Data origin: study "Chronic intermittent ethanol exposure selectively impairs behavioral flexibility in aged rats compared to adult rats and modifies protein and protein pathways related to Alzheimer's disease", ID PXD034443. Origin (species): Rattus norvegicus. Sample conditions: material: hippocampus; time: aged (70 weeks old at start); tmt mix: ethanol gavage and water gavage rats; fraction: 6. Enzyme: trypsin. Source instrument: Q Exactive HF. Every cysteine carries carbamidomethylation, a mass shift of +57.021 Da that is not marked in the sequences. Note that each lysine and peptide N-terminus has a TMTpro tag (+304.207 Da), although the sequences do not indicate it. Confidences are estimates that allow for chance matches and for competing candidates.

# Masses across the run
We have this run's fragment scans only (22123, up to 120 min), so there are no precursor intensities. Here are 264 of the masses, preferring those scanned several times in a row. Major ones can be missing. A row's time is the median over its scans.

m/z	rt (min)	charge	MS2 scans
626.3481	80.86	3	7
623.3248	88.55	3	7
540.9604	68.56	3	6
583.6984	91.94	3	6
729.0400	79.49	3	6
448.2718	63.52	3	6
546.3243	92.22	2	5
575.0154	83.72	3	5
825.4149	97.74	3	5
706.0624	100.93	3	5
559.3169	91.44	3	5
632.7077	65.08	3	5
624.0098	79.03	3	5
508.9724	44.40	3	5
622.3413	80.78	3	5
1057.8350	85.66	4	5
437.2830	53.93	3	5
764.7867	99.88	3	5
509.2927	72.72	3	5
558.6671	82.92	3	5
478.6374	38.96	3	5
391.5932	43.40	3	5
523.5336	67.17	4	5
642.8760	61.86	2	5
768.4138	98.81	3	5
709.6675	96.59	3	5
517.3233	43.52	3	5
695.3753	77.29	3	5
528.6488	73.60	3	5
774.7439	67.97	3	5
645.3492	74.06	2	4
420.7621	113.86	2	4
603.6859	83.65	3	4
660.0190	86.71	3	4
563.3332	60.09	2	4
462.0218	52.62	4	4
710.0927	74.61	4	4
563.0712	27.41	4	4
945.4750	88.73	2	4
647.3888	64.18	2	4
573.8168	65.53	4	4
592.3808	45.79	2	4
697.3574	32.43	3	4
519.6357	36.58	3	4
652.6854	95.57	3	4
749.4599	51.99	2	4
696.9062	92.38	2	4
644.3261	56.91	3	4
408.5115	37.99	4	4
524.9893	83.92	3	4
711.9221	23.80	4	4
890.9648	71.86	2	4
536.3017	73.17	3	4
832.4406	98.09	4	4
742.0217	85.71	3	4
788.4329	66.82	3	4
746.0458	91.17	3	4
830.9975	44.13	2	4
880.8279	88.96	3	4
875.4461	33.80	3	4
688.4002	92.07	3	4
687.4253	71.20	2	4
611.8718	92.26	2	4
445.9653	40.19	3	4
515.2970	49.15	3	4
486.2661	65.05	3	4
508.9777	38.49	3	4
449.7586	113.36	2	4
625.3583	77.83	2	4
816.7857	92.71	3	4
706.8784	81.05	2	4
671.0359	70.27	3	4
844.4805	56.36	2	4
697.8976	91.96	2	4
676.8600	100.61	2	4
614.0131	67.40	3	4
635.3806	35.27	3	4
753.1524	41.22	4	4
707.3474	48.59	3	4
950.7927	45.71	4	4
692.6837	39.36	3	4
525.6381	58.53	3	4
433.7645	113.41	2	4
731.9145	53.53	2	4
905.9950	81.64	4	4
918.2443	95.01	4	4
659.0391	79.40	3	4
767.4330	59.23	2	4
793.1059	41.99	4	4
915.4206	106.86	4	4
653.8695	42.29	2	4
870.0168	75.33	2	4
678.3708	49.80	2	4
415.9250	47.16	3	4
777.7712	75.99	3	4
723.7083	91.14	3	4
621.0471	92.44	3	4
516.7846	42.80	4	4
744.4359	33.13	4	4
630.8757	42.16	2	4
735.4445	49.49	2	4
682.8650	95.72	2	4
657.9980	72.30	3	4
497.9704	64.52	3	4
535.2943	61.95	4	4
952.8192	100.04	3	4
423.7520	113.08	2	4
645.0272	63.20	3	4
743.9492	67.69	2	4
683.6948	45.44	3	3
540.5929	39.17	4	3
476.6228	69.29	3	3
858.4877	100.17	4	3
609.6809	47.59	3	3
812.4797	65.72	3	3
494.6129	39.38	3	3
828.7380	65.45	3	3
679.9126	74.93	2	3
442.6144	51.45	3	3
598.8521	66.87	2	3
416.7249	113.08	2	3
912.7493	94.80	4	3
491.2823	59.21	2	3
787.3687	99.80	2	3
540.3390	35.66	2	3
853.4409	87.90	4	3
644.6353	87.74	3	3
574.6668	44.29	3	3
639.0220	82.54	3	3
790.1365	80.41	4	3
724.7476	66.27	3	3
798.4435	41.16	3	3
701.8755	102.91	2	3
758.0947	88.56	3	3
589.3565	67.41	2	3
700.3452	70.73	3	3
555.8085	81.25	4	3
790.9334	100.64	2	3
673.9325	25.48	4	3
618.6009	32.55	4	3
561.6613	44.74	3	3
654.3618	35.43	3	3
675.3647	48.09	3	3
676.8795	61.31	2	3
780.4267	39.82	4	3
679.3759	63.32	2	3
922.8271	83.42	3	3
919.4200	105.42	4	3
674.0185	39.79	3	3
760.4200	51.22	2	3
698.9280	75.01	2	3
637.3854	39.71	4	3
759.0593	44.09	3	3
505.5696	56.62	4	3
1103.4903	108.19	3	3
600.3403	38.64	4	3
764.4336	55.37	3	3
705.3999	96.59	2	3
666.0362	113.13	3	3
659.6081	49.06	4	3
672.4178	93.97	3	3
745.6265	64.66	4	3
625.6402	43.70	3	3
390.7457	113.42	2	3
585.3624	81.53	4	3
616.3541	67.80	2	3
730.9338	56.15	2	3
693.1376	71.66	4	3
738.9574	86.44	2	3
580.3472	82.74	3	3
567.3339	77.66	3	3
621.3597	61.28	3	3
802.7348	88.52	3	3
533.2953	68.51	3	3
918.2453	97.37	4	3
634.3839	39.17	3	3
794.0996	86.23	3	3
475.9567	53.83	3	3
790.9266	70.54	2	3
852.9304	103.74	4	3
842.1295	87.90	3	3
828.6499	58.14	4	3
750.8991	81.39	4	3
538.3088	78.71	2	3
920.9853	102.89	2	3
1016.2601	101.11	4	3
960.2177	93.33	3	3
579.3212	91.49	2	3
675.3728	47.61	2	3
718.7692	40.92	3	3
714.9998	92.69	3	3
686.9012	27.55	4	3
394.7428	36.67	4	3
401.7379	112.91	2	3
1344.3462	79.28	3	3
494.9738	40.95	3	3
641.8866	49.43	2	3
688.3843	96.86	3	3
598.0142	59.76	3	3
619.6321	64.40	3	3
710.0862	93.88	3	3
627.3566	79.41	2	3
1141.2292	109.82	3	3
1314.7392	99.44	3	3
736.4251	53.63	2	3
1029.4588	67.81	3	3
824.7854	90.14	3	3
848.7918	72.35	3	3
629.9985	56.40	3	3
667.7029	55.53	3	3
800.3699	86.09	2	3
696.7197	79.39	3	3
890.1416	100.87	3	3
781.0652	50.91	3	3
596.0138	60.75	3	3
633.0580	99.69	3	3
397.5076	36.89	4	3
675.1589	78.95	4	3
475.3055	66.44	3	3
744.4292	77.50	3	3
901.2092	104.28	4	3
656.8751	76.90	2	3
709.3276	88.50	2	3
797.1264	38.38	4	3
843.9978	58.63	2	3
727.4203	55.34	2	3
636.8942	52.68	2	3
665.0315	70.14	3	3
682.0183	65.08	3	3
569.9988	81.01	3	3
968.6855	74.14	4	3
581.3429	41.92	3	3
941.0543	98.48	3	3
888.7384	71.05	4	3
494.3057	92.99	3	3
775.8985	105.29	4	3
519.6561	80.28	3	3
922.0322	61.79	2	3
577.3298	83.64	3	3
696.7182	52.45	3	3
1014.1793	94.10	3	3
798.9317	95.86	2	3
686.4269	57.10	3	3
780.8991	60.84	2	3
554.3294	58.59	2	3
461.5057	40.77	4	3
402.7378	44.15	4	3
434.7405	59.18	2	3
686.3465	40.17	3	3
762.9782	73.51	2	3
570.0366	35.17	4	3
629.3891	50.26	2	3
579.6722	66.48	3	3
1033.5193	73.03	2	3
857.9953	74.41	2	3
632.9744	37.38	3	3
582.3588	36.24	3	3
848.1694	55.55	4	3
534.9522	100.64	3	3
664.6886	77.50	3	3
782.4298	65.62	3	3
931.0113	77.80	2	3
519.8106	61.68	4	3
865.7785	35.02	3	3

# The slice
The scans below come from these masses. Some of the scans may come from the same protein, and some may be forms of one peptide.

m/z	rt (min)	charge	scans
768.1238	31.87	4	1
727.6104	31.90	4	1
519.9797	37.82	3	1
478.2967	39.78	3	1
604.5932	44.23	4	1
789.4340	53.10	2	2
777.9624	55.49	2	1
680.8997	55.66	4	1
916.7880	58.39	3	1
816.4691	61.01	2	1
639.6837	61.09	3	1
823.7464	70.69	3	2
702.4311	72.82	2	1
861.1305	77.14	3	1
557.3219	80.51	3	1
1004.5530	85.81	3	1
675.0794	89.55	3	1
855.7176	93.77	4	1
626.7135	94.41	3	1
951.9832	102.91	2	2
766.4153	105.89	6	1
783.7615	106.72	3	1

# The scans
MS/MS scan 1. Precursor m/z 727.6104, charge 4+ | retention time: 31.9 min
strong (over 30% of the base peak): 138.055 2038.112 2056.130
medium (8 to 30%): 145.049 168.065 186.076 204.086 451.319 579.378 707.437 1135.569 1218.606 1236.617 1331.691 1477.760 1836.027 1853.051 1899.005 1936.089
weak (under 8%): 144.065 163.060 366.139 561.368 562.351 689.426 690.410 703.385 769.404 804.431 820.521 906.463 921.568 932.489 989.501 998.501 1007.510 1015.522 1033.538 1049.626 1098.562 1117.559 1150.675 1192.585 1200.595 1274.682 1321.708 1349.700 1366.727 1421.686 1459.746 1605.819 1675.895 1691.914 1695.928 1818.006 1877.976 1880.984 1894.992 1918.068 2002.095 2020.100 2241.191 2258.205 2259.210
Rank 1: FN[+1054.3700]HTQTIQQK
ID confidence: strong, 90%
Protein: Neuronal cell adhesion molecule (Nrcam, P97686)
Matched peaks: 451.319 y1+ | 579.378 y2+ | 707.437 y3+ | 820.521 y4+ | 921.568 y5+ | 1049.626 y6+ | 1150.675 y7+ | 703.385 b3+ | 804.431 b4+ | 932.489 b5+ | 1033.538 b6+ | 1274.682 b8+ | 561.368 y2-H2O+ | 562.351 y2-NH3+ | 689.426 y3-H2O+ | 690.410 y3-NH3+ | 1015.522 b6-H2O+ | 138.055 ox HexNAc fragment | 144.065 ox HexNAc fragment | 168.065 ox HexNAc-2H2O | 186.076 ox HexNAc-H2O | 204.086 ox HexNAc | 366.139 ox HexHexNAc | 1853.051 Y0+ | 2056.130 Y1+ | 2259.210 Y2+

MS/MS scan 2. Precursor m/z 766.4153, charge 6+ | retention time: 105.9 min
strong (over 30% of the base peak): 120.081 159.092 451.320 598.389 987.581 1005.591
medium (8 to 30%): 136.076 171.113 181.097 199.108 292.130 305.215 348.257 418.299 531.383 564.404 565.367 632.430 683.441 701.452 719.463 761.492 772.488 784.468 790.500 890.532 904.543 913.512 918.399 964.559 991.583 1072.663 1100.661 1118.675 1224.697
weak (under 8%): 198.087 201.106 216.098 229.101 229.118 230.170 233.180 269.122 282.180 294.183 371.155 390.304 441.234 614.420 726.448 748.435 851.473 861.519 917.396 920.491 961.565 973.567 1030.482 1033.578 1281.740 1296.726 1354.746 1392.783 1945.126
Rank 1: ILTSANTLYQVIANRPALLDCAFFGSPMPTIEWFK
ID confidence: strong, 90%
Protein: Neuronal cell adhesion molecule (Nrcam, P97686)
Matched peaks: 451.320 y1+ | 598.389 y2+ | 784.468 y3+ | 913.512 y4+ | 1224.697 y7+ | 418.299 b1+ | 531.383 b2+ | 632.430 b3+ | 719.463 b4+ | 790.500 b5+ | 904.543 b6+ | 1005.591 b7+ | 1118.675 b8+ | 1281.740 b9+ | 614.420 b3-H2O+ | 701.452 b4-H2O+ | 772.488 b5-H2O+ | 987.581 b7-H2O+ | 1100.661 b8-H2O+ | 1945.126 b15-H2O+ | 390.304 a1+ | 171.113 int. PT-CO | 181.097 int. PT-H2O | 198.087 int. NT-H2O | 199.108 int. PT | 201.106 int. PM-CO | 216.098 int. NT | 229.101 int. PM | 229.118 int. LD | 282.180 int. PAL | 292.130 int. YQ | 441.234 int. PTIE | 120.081 imm F | 136.076 imm Y | 159.092 imm W | 305.215 whole tag

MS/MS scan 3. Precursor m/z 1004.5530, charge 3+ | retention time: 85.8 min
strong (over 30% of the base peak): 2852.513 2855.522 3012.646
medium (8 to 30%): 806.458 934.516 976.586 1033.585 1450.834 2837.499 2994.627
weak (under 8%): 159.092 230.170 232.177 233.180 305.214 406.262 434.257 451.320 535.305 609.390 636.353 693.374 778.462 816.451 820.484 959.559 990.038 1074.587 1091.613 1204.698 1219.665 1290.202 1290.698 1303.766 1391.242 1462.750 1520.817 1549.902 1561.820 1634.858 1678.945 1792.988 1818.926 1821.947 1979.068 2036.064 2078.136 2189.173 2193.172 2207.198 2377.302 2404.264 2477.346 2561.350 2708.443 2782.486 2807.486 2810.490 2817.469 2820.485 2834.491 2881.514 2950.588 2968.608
Rank 1: ETTGIQVWNEVFVIDRPNGTK
ID confidence: very strong, 99%
Protein: Atlastin GTPase 2 (Atl2, A0ABK0L7Q4)
Matched peaks: 451.320 y1+ | 609.390 y3+ | 820.484 y5+ | 976.586 y6+ | 1091.613 y7+ | 1204.698 y8+ | 1303.766 y9+ | 1450.834 y10+ | 1549.902 y11+ | 1678.945 y12+ | 1792.988 y13+ | 1979.068 y14+ | 990.038 y14++ | 2078.136 y15+ | 2477.346 y19+ | 434.257 b1+ | 535.305 b2+ | 636.353 b3+ | 693.374 b4+ | 806.458 b5+ | 934.516 b6+ | 1033.585 b7+ | 1219.665 b8+ | 1462.750 b10+ | 1561.820 b11+ | 2036.064 b15+ | 2561.350 b20+ | 959.559 y6-NH3+ | 1074.587 y7-NH3+ | 2189.173 y16-NH3+ | 406.262 a1+ | 778.462 a5+ | 159.092 imm W | 305.214 whole tag

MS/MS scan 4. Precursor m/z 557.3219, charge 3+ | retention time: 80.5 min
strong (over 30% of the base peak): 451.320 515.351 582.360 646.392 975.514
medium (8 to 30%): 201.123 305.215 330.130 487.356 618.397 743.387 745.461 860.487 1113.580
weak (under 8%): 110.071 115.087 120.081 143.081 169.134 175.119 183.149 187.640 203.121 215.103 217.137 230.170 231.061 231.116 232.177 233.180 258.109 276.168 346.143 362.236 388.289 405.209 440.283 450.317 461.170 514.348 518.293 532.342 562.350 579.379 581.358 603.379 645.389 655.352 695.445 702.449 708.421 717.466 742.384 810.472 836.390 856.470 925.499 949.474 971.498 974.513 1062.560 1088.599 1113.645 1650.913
Rank 1: PIMVDDIMK
ID confidence: very strong, 99%
Protein: Similar to human chromosome 19 open reading frame 12 (C1h19orf12, D3ZWS2)
Matched peaks: 451.320 y1+ | 582.360 y2+ | 695.445 y3+ | 810.472 y4+ | 925.499 y5+ | 515.351 b2+ | 646.392 b3+ | 745.461 b4+ | 860.487 b5+ | 975.514 b6+ | 1088.599 b7+ | 487.356 a2+ | 618.397 a3+ | 717.466 a4+ | 203.121 int. MV-CO | 215.103 int. VD | 231.061 int. DD | 231.116 int. MV | 330.130 int. VDD | 346.143 int. MVD | 461.170 int. MVDD | 305.215 whole tag

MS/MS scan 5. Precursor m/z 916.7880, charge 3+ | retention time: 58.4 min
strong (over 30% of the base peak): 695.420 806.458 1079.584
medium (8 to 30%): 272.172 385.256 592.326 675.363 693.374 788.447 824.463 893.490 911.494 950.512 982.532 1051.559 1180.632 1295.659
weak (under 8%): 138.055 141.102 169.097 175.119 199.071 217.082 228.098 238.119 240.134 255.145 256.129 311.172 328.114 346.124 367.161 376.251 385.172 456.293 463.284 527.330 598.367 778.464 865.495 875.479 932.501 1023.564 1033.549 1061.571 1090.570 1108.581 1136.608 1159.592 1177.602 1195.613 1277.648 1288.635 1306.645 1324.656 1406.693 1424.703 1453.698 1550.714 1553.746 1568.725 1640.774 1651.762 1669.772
Rank 1: ASETLSGTGSEEDTPASEPAAALPR
ID confidence: very strong, 99%
Protein: non-specific serine/threonine protein kinase (Ttbk1, A0A8I5ZQS3)
Matched peaks: 175.119 y1+ | 272.172 y2+ | 385.256 y3+ | 456.293 y4+ | 527.330 y5+ | 598.367 y6+ | 695.420 y7+ | 824.463 y8+ | 911.494 y9+ | 982.532 y10+ | 1079.584 y11+ | 1180.632 y12+ | 1295.659 y13+ | 1424.703 y14+ | 1553.746 y15+ | 1640.774 y16+ | 376.251 b1+ | 463.284 b2+ | 592.326 b3+ | 693.374 b4+ | 806.458 b5+ | 893.490 b6+ | 950.512 b7+ | 1051.559 b8+ | 1108.581 b9+ | 1195.613 b10+ | 1324.656 b11+ | 1453.698 b12+ | 1568.725 b13+ | 1669.772 b14+ | 255.145 y2-NH3+ | 1061.571 y11-H2O+ | 1277.648 y13-H2O+ | 1406.693 y14-H2O+ | 675.363 b4-H2O+ | 788.447 b5-H2O+ | 875.479 b6-H2O+ | 932.501 b7-H2O+ | 1033.549 b8-H2O+ | 1090.570 b9-H2O+ | 1177.602 b10-H2O+ | 1306.645 b11-H2O+ | 1550.714 b13-H2O+ | 1651.762 b14-H2O+ | 778.464 a5+ | 865.495 a6+ | 1023.564 a8+ | 141.102 int. PA-CO | 169.097 int. PA | 199.071 int. SE-H2O | 217.082 int. SE | 238.119 int. PAS-H2O | 240.134 int. PAA | 256.129 int. PAS | 311.172 int. PAAA | 328.114 int. SEE-H2O | 346.124 int. SEE | 385.172 int. DTPA

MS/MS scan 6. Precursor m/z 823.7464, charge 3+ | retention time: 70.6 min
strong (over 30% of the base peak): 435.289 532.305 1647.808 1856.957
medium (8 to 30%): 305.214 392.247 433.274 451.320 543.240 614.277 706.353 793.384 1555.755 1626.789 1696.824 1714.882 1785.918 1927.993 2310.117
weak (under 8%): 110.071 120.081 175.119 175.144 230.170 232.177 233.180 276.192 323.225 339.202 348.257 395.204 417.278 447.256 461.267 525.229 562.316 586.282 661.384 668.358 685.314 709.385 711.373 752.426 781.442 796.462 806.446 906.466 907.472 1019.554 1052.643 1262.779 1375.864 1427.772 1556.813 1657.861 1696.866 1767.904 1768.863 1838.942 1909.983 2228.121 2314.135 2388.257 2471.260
Rank 1: not identified

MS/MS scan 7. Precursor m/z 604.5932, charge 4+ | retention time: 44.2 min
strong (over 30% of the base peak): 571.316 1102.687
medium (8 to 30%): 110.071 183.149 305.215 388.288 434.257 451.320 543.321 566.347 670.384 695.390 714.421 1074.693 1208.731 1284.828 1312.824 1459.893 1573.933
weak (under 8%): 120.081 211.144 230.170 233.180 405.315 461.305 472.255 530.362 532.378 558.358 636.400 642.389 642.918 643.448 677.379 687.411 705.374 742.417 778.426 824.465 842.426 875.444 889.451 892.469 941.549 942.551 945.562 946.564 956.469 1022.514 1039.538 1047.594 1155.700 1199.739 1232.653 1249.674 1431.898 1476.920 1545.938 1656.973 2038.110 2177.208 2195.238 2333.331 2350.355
Rank 1: EHVKPLFNM[+15.9949]EDK
ID confidence: very strong, 99%
Protein: Bleomycin hydrolase (Blmh, P70645)
Matched peaks: 451.320 y1+ | 566.347 y2+ | 695.390 y3+ | 842.426 y4+ | 956.469 y5+ | 434.257 b1+ | 571.316 b2+ | 670.384 b3+ | 1102.687 b4+ | 1199.739 b5+ | 1312.824 b6+ | 1459.893 b7+ | 1573.933 b8+ | 677.379 y3-H2O+ | 778.426 y4-CH4SO+ | 892.469 y5-CH4SO+ | 1039.538 y6-CH4SO+ | 1249.674 y8-CH4SO+ | 1656.973 b9-CH4SO+ | 543.321 a2+ | 642.389 a3+ | 1074.693 a4+ | 1284.828 a6+ | 1431.898 a7+ | 1545.938 a8+ | 183.149 int. PL-CO | 211.144 int. PL | 472.255 int. PLFN | 530.362 int. KP | 532.378 int. VK | 643.448 int. KPL | 110.071 imm H | 120.081 imm F | 305.215 whole tag

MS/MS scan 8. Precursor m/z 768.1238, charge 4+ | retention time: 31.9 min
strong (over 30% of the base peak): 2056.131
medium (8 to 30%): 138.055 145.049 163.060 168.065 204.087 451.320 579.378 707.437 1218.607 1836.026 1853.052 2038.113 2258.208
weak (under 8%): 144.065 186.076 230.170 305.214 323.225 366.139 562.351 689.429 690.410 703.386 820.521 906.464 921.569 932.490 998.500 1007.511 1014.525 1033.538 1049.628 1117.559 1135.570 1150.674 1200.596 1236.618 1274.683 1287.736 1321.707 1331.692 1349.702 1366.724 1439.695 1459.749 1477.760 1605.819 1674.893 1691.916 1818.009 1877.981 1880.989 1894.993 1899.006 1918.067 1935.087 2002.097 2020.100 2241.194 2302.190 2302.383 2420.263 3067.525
Rank 1: FN[+1216.4229]HTQTIQQK
ID confidence: strong, 90%
Protein: Neuronal cell adhesion molecule (Nrcam, P97686)
Matched peaks: 451.320 y1+ | 579.378 y2+ | 707.437 y3+ | 820.521 y4+ | 921.569 y5+ | 1049.628 y6+ | 1150.674 y7+ | 1287.736 y8+ | 703.386 b3+ | 932.490 b5+ | 1033.538 b6+ | 1274.683 b8+ | 562.351 y2-NH3+ | 689.429 y3-H2O+ | 690.410 y3-NH3+ | 138.055 ox HexNAc fragment | 144.065 ox HexNAc fragment | 168.065 ox HexNAc-2H2O | 186.076 ox HexNAc-H2O | 204.087 ox HexNAc | 366.139 ox HexHexNAc | 1853.052 Y0+ | 2056.131 Y1+ | 305.214 whole tag

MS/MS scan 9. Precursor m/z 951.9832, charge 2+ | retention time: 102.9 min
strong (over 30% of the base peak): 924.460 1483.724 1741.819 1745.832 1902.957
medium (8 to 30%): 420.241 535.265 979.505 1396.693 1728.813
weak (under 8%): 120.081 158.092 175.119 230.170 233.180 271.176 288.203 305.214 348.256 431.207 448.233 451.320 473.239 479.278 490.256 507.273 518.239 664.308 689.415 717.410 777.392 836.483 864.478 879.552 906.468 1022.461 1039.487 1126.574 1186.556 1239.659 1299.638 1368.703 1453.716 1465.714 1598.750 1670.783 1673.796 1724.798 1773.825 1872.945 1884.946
Rank 1: DSPLFDFIESCLR
ID confidence: very strong, 99%
Protein: Coatomer subunit gamma-1 (Copg1, Q4AEF8)
Matched peaks: 175.119 y1+ | 288.203 y2+ | 448.233 y3+ | 535.265 y4+ | 664.308 y5+ | 777.392 y6+ | 924.460 y7+ | 1039.487 y8+ | 1186.556 y9+ | 1299.638 y10+ | 1396.693 y11+ | 1483.724 y12+ | 420.241 b1+ | 507.273 b2+ | 717.410 b4+ | 864.478 b5+ | 979.505 b6+ | 1126.574 b7+ | 1239.659 b8+ | 1368.703 b9+ | 158.092 y1-NH3+ | 271.176 y2-NH3+ | 431.207 y3-NH3+ | 518.239 y4-NH3+ | 1022.461 y8-NH3+ | 1465.714 y12-H2O+ | 479.278 a2+ | 689.415 a4+ | 836.483 a5+ | 1902.957 prec+ | 473.239 int. PLFD | 120.081 imm F | 305.214 whole tag

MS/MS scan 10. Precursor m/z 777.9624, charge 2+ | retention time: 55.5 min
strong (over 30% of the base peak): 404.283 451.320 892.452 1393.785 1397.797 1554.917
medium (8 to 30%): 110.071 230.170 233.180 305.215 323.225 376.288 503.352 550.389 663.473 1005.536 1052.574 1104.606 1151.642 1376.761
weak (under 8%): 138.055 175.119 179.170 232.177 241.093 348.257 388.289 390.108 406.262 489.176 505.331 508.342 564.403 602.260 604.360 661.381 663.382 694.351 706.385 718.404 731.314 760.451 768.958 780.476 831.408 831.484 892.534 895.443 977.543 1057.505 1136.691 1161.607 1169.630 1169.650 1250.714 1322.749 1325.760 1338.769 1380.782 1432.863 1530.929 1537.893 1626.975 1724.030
Rank 1: VVCNDIVK
ID confidence: very strong, 99%
Protein: Sorting nexin 25 (Snx25, A0A8I5ZS17)
Matched peaks: 451.320 y1+ | 550.389 y2+ | 663.473 y3+ | 892.534 y5+ | 1052.574 y6+ | 1151.642 y7+ | 404.283 b1+ | 503.352 b2+ | 663.382 b3+ | 892.452 b5+ | 1005.536 b6+ | 1104.606 b7+ | 376.288 a1+ | 977.543 a6+ | 768.958 prec-H2O++ | 1554.917 prec+ | 390.108 int. CND | 489.176 int. VCND | 305.215 whole tag

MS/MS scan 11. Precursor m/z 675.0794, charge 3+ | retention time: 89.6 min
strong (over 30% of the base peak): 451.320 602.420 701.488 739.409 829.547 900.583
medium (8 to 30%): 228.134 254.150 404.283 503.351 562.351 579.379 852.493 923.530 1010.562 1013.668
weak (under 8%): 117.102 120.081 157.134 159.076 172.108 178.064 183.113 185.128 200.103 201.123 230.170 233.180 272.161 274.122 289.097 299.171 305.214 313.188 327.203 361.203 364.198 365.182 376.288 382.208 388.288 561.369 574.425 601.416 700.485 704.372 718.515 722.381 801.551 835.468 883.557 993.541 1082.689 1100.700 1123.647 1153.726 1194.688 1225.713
Rank 1: VVVVQAISALCQK
ID confidence: very strong, 99%
Protein: Coatomer subunit gamma-1 (Copg1, Q4AEF8)
Matched peaks: 451.320 y1+ | 579.379 y2+ | 739.409 y3+ | 852.493 y4+ | 923.530 y5+ | 1010.562 y6+ | 1123.647 y7+ | 1194.688 y8+ | 404.283 b1+ | 503.351 b2+ | 602.420 b3+ | 701.488 b4+ | 829.547 b5+ | 900.583 b6+ | 1013.668 b7+ | 1100.700 b8+ | 561.369 y2-H2O+ | 562.351 y2-NH3+ | 722.381 y3-NH3+ | 835.468 y4-NH3+ | 993.541 y6-NH3+ | 883.557 b6-NH3+ | 1082.689 b8-H2O+ | 1153.726 b9-H2O+ | 376.288 a1+ | 574.425 a3+ | 801.551 a5+ | 157.134 int. AI-CO | 159.076 int. SA | 172.108 int. QA-CO | 183.113 int. IS-H2O | 185.128 int. AI | 200.103 int. QA | 201.123 int. IS | 228.134 int. VQ | 254.150 int. AIS-H2O | 272.161 int. AIS | 274.122 int. LC | 289.097 int. CQ | 299.171 int. VQA | 313.188 int. QAI | 327.203 int. VVQ | 305.214 whole tag

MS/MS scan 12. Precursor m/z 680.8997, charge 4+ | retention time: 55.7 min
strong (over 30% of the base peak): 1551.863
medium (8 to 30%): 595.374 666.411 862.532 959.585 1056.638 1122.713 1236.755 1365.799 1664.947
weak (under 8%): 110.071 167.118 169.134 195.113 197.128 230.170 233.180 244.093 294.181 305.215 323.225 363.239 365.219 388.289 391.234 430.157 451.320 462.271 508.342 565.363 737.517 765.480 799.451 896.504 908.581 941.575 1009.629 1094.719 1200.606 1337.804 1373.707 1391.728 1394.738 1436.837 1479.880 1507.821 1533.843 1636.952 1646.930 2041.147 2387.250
Rank 1: KGNTINEADIPPPVASGK
ID confidence: very strong, 99%
Protein: Coiled-coil and C2 domain-containing protein 1A (Cc2d1a, Q66HA5)
Matched peaks: 451.320 y1+ | 508.342 y2+ | 595.374 y3+ | 666.411 y4+ | 765.480 y5+ | 862.532 y6+ | 959.585 y7+ | 1056.638 y8+ | 737.517 b1+ | 908.581 b3+ | 1009.629 b4+ | 1122.713 b5+ | 1236.755 b6+ | 1365.799 b7+ | 1436.837 b8+ | 1551.863 b9+ | 1664.947 b10+ | 941.575 y7-H2O+ | 1533.843 b9-H2O+ | 1646.930 b10-H2O+ | 1094.719 a5+ | 1337.804 a7+ | 1636.952 a10+ | 167.118 int. PP-CO | 169.134 int. PV-CO | 195.113 int. PP | 197.128 int. PV | 244.093 int. NE | 294.181 int. PPV | 365.219 int. PPVA | 391.234 int. PPPV | 430.157 int. NEAD | 462.271 int. PPPVA | 305.215 whole tag

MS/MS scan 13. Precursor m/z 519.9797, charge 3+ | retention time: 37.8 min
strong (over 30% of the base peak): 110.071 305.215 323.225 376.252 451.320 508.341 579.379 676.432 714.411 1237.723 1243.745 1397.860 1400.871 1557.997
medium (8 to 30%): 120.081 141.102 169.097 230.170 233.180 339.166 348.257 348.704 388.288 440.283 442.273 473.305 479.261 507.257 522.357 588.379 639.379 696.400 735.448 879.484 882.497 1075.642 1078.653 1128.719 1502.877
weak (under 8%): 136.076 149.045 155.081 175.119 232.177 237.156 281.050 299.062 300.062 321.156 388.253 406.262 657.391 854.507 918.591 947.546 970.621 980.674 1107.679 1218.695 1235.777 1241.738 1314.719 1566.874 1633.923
Rank 1: APPSGPAPAGK
ID confidence: very strong, 99%
Protein: Coiled-coil and C2 domain-containing protein 1A (Cc2d1a, Q66HA5)
Matched peaks: 451.320 y1+ | 508.341 y2+ | 579.379 y3+ | 676.432 y4+ | 376.252 b1+ | 473.305 b2+ | 657.391 b4+ | 714.411 b5+ | 882.497 b7+ | 639.379 b4-H2O+ | 696.400 b5-H2O+ | 348.257 a1+ | 854.507 a7+ | 339.166 int. PPSG | 507.257 int. PPSGPA | 305.215 whole tag

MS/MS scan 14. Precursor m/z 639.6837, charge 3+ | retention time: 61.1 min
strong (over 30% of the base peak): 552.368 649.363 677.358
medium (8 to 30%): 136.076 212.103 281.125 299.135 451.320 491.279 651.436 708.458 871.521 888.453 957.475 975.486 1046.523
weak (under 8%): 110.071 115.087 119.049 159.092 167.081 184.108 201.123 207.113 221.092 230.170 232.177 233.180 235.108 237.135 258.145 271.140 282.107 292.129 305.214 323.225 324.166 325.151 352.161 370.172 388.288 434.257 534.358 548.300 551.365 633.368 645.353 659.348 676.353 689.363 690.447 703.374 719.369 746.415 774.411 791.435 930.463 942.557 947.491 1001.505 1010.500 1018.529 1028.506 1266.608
Rank 1: EGWPNSAYGVTK
ID confidence: very strong, 99%
Protein: Carbonyl reductase [NADPH] 1 (Cbr1, P47727)
Matched peaks: 451.320 y1+ | 552.368 y2+ | 651.436 y3+ | 708.458 y4+ | 871.521 y5+ | 942.557 y6+ | 434.257 b1+ | 491.279 b2+ | 677.358 b3+ | 774.411 b4+ | 888.453 b5+ | 975.486 b6+ | 1046.523 b7+ | 1266.608 b9+ | 534.358 y2-H2O+ | 690.447 y4-H2O+ | 659.348 b3-H2O+ | 957.475 b6-H2O+ | 1028.506 b7-H2O+ | 649.363 a3+ | 746.415 a4+ | 947.491 a6+ | 1018.529 a7+ | 184.108 int. PN-CO | 201.123 int. VT | 207.113 int. AY-CO | 212.103 int. PN | 221.092 int. YG | 235.108 int. AY | 258.145 int. GVT | 281.125 int. PNS-H2O | 292.129 int. AYG | 299.135 int. PNS | 370.172 int. PNSA | 136.076 imm Y | 159.092 imm W | 305.214 whole tag

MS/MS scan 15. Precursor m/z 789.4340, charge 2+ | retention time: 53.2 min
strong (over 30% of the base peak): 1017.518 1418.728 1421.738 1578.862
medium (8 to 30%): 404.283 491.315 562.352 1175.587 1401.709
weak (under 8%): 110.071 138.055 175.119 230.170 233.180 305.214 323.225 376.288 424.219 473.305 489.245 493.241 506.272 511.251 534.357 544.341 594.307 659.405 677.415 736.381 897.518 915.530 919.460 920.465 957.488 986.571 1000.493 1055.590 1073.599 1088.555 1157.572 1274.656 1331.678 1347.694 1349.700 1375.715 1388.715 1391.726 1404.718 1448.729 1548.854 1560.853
Rank 1: VSAPPSAASPFSR
ID confidence: very strong, 99%
Protein: Synaptopodin (Synpo, Q9Z327)
Matched peaks: 175.119 y1+ | 506.272 y4+ | 919.460 y9+ | 404.283 b1+ | 491.315 b2+ | 562.352 b3+ | 659.405 b4+ | 489.245 y4-NH3+ | 473.305 b2-H2O+ | 544.341 b3-H2O+ | 376.288 a1+ | 534.357 a3+ | 305.214 whole tag

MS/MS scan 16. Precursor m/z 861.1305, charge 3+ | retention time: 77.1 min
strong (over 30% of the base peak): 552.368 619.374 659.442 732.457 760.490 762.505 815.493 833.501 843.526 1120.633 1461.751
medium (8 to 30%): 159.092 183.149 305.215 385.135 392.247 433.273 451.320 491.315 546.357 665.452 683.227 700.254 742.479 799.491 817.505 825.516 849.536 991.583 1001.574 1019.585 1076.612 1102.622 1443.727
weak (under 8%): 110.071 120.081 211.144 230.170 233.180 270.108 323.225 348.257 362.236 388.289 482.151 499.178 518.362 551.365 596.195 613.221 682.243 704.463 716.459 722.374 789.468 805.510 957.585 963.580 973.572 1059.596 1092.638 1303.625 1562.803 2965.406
Rank 1: SVQLTWTPGDDNNSPITK
ID confidence: very strong, 99%
Protein: Neuronal cell adhesion molecule (Nrcam, P97686)
Matched peaks: 451.320 y1+ | 552.368 y2+ | 665.452 y3+ | 762.505 y4+ | 849.536 y5+ | 963.580 y6+ | 1461.751 y11+ | 1562.803 y12+ | 392.247 b1+ | 491.315 b2+ | 619.374 b3+ | 732.457 b4+ | 833.501 b5+ | 1019.585 b6+ | 1120.633 b7+ | 722.374 y11-H2O++ | 815.493 b5-H2O+ | 1001.574 b6-H2O+ | 1102.622 b7-H2O+ | 704.463 a4+ | 805.510 a5+ | 991.583 a6+ | 1092.638 a7+ | 183.149 int. PI-CO | 211.144 int. PI | 270.108 int. PGD | 385.135 int. PGDD | 499.178 int. PGDDN | 613.221 int. PGDDNN | 159.092 imm W | 305.215 whole tag

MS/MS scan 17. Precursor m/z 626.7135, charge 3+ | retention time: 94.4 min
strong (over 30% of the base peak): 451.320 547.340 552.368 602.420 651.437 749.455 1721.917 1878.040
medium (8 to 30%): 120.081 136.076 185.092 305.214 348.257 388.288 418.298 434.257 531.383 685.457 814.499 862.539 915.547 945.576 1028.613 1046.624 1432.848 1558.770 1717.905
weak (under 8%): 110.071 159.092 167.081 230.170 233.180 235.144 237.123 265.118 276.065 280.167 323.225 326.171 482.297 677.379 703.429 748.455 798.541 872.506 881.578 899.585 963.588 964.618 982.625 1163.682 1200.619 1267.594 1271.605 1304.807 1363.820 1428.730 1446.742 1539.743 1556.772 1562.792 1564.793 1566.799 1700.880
Rank 1: LLAM[+15.9949]LTTYVTK
ID confidence: very strong, 99%
Protein: Similar to human chromosome 19 open reading frame 12 (C1h19orf12, D3ZWS2)
Matched peaks: 451.320 y1+ | 552.368 y2+ | 651.437 y3+ | 814.499 y4+ | 915.547 y5+ | 418.298 b1+ | 531.383 b2+ | 602.420 b3+ | 749.455 b4+ | 862.539 b5+ | 963.588 b6+ | 685.457 b4-CH4SO+ | 798.541 b5-CH4SO+ | 899.585 b6-CH4SO+ | 945.576 b6-H2O+ | 1046.624 b7-H2O+ | 1363.820 b10-CH4SO+ | 237.123 int. TY-CO | 265.118 int. TY | 136.076 imm Y | 305.214 whole tag

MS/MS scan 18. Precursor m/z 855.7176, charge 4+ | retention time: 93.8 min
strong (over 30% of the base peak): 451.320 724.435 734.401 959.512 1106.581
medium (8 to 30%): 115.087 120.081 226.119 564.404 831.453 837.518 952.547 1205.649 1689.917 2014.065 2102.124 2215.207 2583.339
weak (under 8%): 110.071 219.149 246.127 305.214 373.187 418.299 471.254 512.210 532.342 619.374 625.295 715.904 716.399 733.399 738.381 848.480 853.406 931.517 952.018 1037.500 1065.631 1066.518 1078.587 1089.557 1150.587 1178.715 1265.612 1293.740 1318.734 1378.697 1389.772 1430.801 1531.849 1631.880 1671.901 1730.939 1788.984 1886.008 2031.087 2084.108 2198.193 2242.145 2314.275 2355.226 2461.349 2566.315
Rank 1: LNSDPQFVLAQNVGTTHDLLDICLK
ID confidence: very strong, 99%
Protein: Bleomycin hydrolase (Blmh, P70645)
Matched peaks: 451.320 y1+ | 564.404 y2+ | 724.435 y3+ | 837.518 y4+ | 952.547 y5+ | 1065.631 y6+ | 1178.715 y7+ | 1293.740 y8+ | 1430.801 y9+ | 715.904 y9++ | 1531.849 y10+ | 1689.917 y12+ | 1788.984 y13+ | 952.018 y14++ | 2031.087 y15+ | 2102.124 y16+ | 2215.207 y17+ | 2314.275 y18+ | 2461.349 y19+ | 418.299 b1+ | 532.342 b2+ | 619.374 b3+ | 734.401 b4+ | 831.453 b5+ | 959.512 b6+ | 1106.581 b7+ | 1205.649 b8+ | 1318.734 b9+ | 1389.772 b10+ | 1631.880 b12+ | 1730.939 b13+ | 2242.145 b18+ | 2355.226 b19+ | 2583.339 b21+ | 1671.901 y12-H2O+ | 1886.008 y14-NH3+ | 2014.065 y15-NH3+ | 2084.108 y16-H2O+ | 2198.193 y17-NH3+ | 1089.557 b7-NH3+ | 2566.315 b21-NH3+ | 931.517 a6+ | 1078.587 a7+ | 226.119 int. PQ | 373.187 int. PQF | 110.071 imm H | 120.081 imm F | 305.214 whole tag

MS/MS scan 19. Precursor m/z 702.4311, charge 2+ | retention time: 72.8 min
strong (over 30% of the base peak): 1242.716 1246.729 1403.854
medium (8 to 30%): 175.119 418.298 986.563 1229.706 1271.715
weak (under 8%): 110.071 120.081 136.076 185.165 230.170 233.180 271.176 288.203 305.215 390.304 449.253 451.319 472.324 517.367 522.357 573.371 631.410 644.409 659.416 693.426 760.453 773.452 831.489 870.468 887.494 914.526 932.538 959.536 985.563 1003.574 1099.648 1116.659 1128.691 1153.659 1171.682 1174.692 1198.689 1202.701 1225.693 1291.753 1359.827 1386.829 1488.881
Rank 1: LVNEATAIIR
ID confidence: very strong, 99%
Protein: Similar to human chromosome 19 open reading frame 12 (C1h19orf12, D3ZWS2)
Matched peaks: 175.119 y1+ | 288.203 y2+ | 472.324 y4+ | 573.371 y5+ | 644.409 y6+ | 773.452 y7+ | 887.494 y8+ | 986.563 y9+ | 418.298 b1+ | 517.367 b2+ | 631.410 b3+ | 760.453 b4+ | 831.489 b5+ | 932.538 b6+ | 1003.574 b7+ | 1116.659 b8+ | 271.176 y2-NH3+ | 870.468 y8-NH3+ | 914.526 b6-H2O+ | 985.563 b7-H2O+ | 390.304 a1+ | 693.426 prec-H2O++ | 1403.854 prec+ | 305.215 whole tag

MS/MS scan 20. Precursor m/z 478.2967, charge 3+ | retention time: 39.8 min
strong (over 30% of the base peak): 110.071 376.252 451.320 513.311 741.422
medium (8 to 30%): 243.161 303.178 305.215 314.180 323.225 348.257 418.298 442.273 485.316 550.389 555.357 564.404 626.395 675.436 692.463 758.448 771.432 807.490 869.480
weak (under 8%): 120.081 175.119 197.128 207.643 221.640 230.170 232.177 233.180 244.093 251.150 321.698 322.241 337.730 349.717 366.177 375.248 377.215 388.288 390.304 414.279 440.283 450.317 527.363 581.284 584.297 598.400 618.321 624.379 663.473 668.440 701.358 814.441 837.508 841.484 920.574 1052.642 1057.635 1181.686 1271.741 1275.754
Rank 1: AHLDQLK
ID confidence: very strong, 99%
Protein: Sorting nexin 25 (Snx25, A0A8I5ZS17)
Matched peaks: 451.320 y1+ | 564.404 y2+ | 692.463 y3+ | 807.490 y4+ | 920.574 y5+ | 1057.635 y6+ | 376.252 b1+ | 513.311 b2+ | 626.395 b3+ | 741.422 b4+ | 869.480 b5+ | 675.436 y3-NH3+ | 348.257 a1+ | 485.316 a2+ | 598.400 a3+ | 841.484 a5+ | 244.093 int. DQ | 251.150 int. HL | 366.177 int. HLD | 110.071 imm H | 305.215 whole tag

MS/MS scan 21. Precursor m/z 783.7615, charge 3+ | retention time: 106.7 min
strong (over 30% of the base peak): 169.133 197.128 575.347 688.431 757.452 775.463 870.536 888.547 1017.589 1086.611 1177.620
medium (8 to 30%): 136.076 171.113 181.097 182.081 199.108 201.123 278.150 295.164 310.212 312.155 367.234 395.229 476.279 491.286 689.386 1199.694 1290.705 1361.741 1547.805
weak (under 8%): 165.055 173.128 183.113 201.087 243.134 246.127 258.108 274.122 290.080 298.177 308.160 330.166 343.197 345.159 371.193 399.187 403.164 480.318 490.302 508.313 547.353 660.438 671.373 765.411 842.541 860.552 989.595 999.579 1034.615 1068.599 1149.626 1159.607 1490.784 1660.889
Rank 1: GNVLSLECIAEGLPTPVIY
ID confidence: very strong, 99%
Protein: Neuronal cell adhesion molecule (Nrcam, P97686)
Matched peaks: 182.081 y1+ | 295.164 y2+ | 491.286 y4+ | 689.386 y6+ | 476.279 b2+ | 575.347 b3+ | 688.431 b4+ | 775.463 b5+ | 888.547 b6+ | 1017.589 b7+ | 1177.620 b8+ | 1290.705 b9+ | 1361.741 b10+ | 1490.784 b11+ | 1547.805 b12+ | 1660.889 b13+ | 671.373 y6-H2O+ | 757.452 b5-H2O+ | 870.536 b6-H2O+ | 999.579 b7-H2O+ | 1159.607 b8-H2O+ | 547.353 a3+ | 660.438 a4+ | 860.552 a6+ | 989.595 a7+ | 1149.626 a8+ | 169.133 int. PV-CO | 171.113 int. GL | 173.128 int. LS-CO | 181.097 int. PT-H2O | 183.113 int. LS-H2O | 197.128 int. PV | 199.108 int. PT | 201.087 int. AE | 201.123 int. LS | 243.134 int. LE | 246.127 int. CI-CO | 258.108 int. AEG | 274.122 int. CI | 290.080 int. EC | 298.177 int. TPV | 310.212 int. PVI | 312.155 int. SLE-H2O | 330.166 int. SLE | 345.159 int. CIA | 371.193 int. IAEG | 395.229 int. PTPV | 403.164 int. LEC | 508.313 int. PTPVI | 136.076 imm Y

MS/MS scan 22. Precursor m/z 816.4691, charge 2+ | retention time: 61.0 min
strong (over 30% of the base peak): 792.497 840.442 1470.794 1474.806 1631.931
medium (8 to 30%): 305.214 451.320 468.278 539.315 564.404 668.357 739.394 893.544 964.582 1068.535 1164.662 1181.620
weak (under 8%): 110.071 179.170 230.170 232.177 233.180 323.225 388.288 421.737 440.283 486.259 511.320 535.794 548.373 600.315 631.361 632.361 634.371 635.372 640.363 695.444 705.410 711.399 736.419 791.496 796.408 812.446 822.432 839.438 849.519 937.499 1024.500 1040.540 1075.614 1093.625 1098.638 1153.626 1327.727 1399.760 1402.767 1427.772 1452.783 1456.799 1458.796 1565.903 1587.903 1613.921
Rank 1: YAEATPMLK
ID confidence: very strong, 99%
Protein: Fam49b protein (Cyrib, B2GUZ9)
Matched peaks: 451.320 y1+ | 564.404 y2+ | 695.444 y3+ | 792.497 y4+ | 893.544 y5+ | 964.582 y6+ | 1093.625 y7+ | 1164.662 y8+ | 468.278 b1+ | 539.315 b2+ | 668.357 b3+ | 739.394 b4+ | 840.442 b5+ | 937.499 b6+ | 1068.535 b7+ | 1181.620 b8+ | 1075.614 y7-H2O+ | 822.432 b5-H2O+ | 440.283 a1+ | 511.320 a2+ | 640.363 a3+ | 711.399 a4+ | 812.446 a5+ | 1040.540 a7+ | 1153.626 a8+ | 1631.931 prec+ | 305.214 whole tag

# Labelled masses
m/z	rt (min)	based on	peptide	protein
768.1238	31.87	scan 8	FN[+1216.4229]HTQTIQQK	Nrcam
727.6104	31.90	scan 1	FN[+1054.3700]HTQTIQQK	Nrcam
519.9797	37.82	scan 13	APPSGPAPAGK	Cc2d1a
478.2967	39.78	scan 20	AHLDQLK	Snx25
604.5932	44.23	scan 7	EHVKPLFNM[+15.9949]EDK	Blmh
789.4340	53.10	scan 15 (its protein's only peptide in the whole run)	VSAPPSAASPFSR	Synpo (rests on one peptide)
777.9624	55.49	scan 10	VVCNDIVK	Snx25
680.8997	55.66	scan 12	KGNTINEADIPPPVASGK	Cc2d1a
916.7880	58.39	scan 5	ASETLSGTGSEEDTPASEPAAALPR	Ttbk1
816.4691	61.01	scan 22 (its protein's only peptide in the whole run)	YAEATPMLK	Cyrib (rests on one peptide)
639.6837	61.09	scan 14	EGWPNSAYGVTK	Cbr1
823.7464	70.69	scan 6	unassigned	-
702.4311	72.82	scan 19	LVNEATAIIR	C1h19orf12
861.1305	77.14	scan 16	SVQLTWTPGDDNNSPITK	Nrcam
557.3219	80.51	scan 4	PIMVDDIMK	C1h19orf12
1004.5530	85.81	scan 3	ETTGIQVWNEVFVIDRPNGTK	Atl2
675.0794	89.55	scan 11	VVVVQAISALCQK	Copg1
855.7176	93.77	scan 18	LNSDPQFVLAQNVGTTHDLLDICLK	Blmh
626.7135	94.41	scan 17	LLAM[+15.9949]LTTYVTK	C1h19orf12
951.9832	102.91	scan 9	DSPLFDFIESCLR	Copg1
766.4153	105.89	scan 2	ILTSANTLYQVIANRPALLDCAFFGSPMPTIEWFK	Nrcam
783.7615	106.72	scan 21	GNVLSLECIAEGLPTPVIY	Nrcam

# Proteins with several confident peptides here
- Scans 1, 2, 8, 16 and 21: 4 peptides of Neuronal cell adhesion molecule (Nrcam, P97686). These scans cover residues 222-231, 285-303, 456-490 and 662-679 of its 1214 residues.
- Scans 4, 17 and 19: 3 peptides of Similar to human chromosome 19 open reading frame 12 (C1h19orf12, D3ZWS2). These scans cover residues 6-14, 92-101 and 125-135 of its 145 residues.
- Scans 7 and 18: 2 peptides of Bleomycin hydrolase (Blmh, P70645). These scans cover residues 18-42 and 256-267 of its 454 residues.
- Scans 9 and 11: 2 peptides of Coatomer subunit gamma-1 (Copg1, Q4AEF8). These scans cover residues 248-260 and 377-389 of its 874 residues.
- Scans 10 and 20: 2 peptides of Sorting nexin 25 (Snx25, A0A8I5ZS17). These scans cover residues 204-211 and 976-982 of its 986 residues.
- Scans 12 and 13: 2 peptides of Coiled-coil and C2 domain-containing protein 1A (Cc2d1a, Q66HA5). These scans cover residues 180-197 and 461-471 of its 941 residues.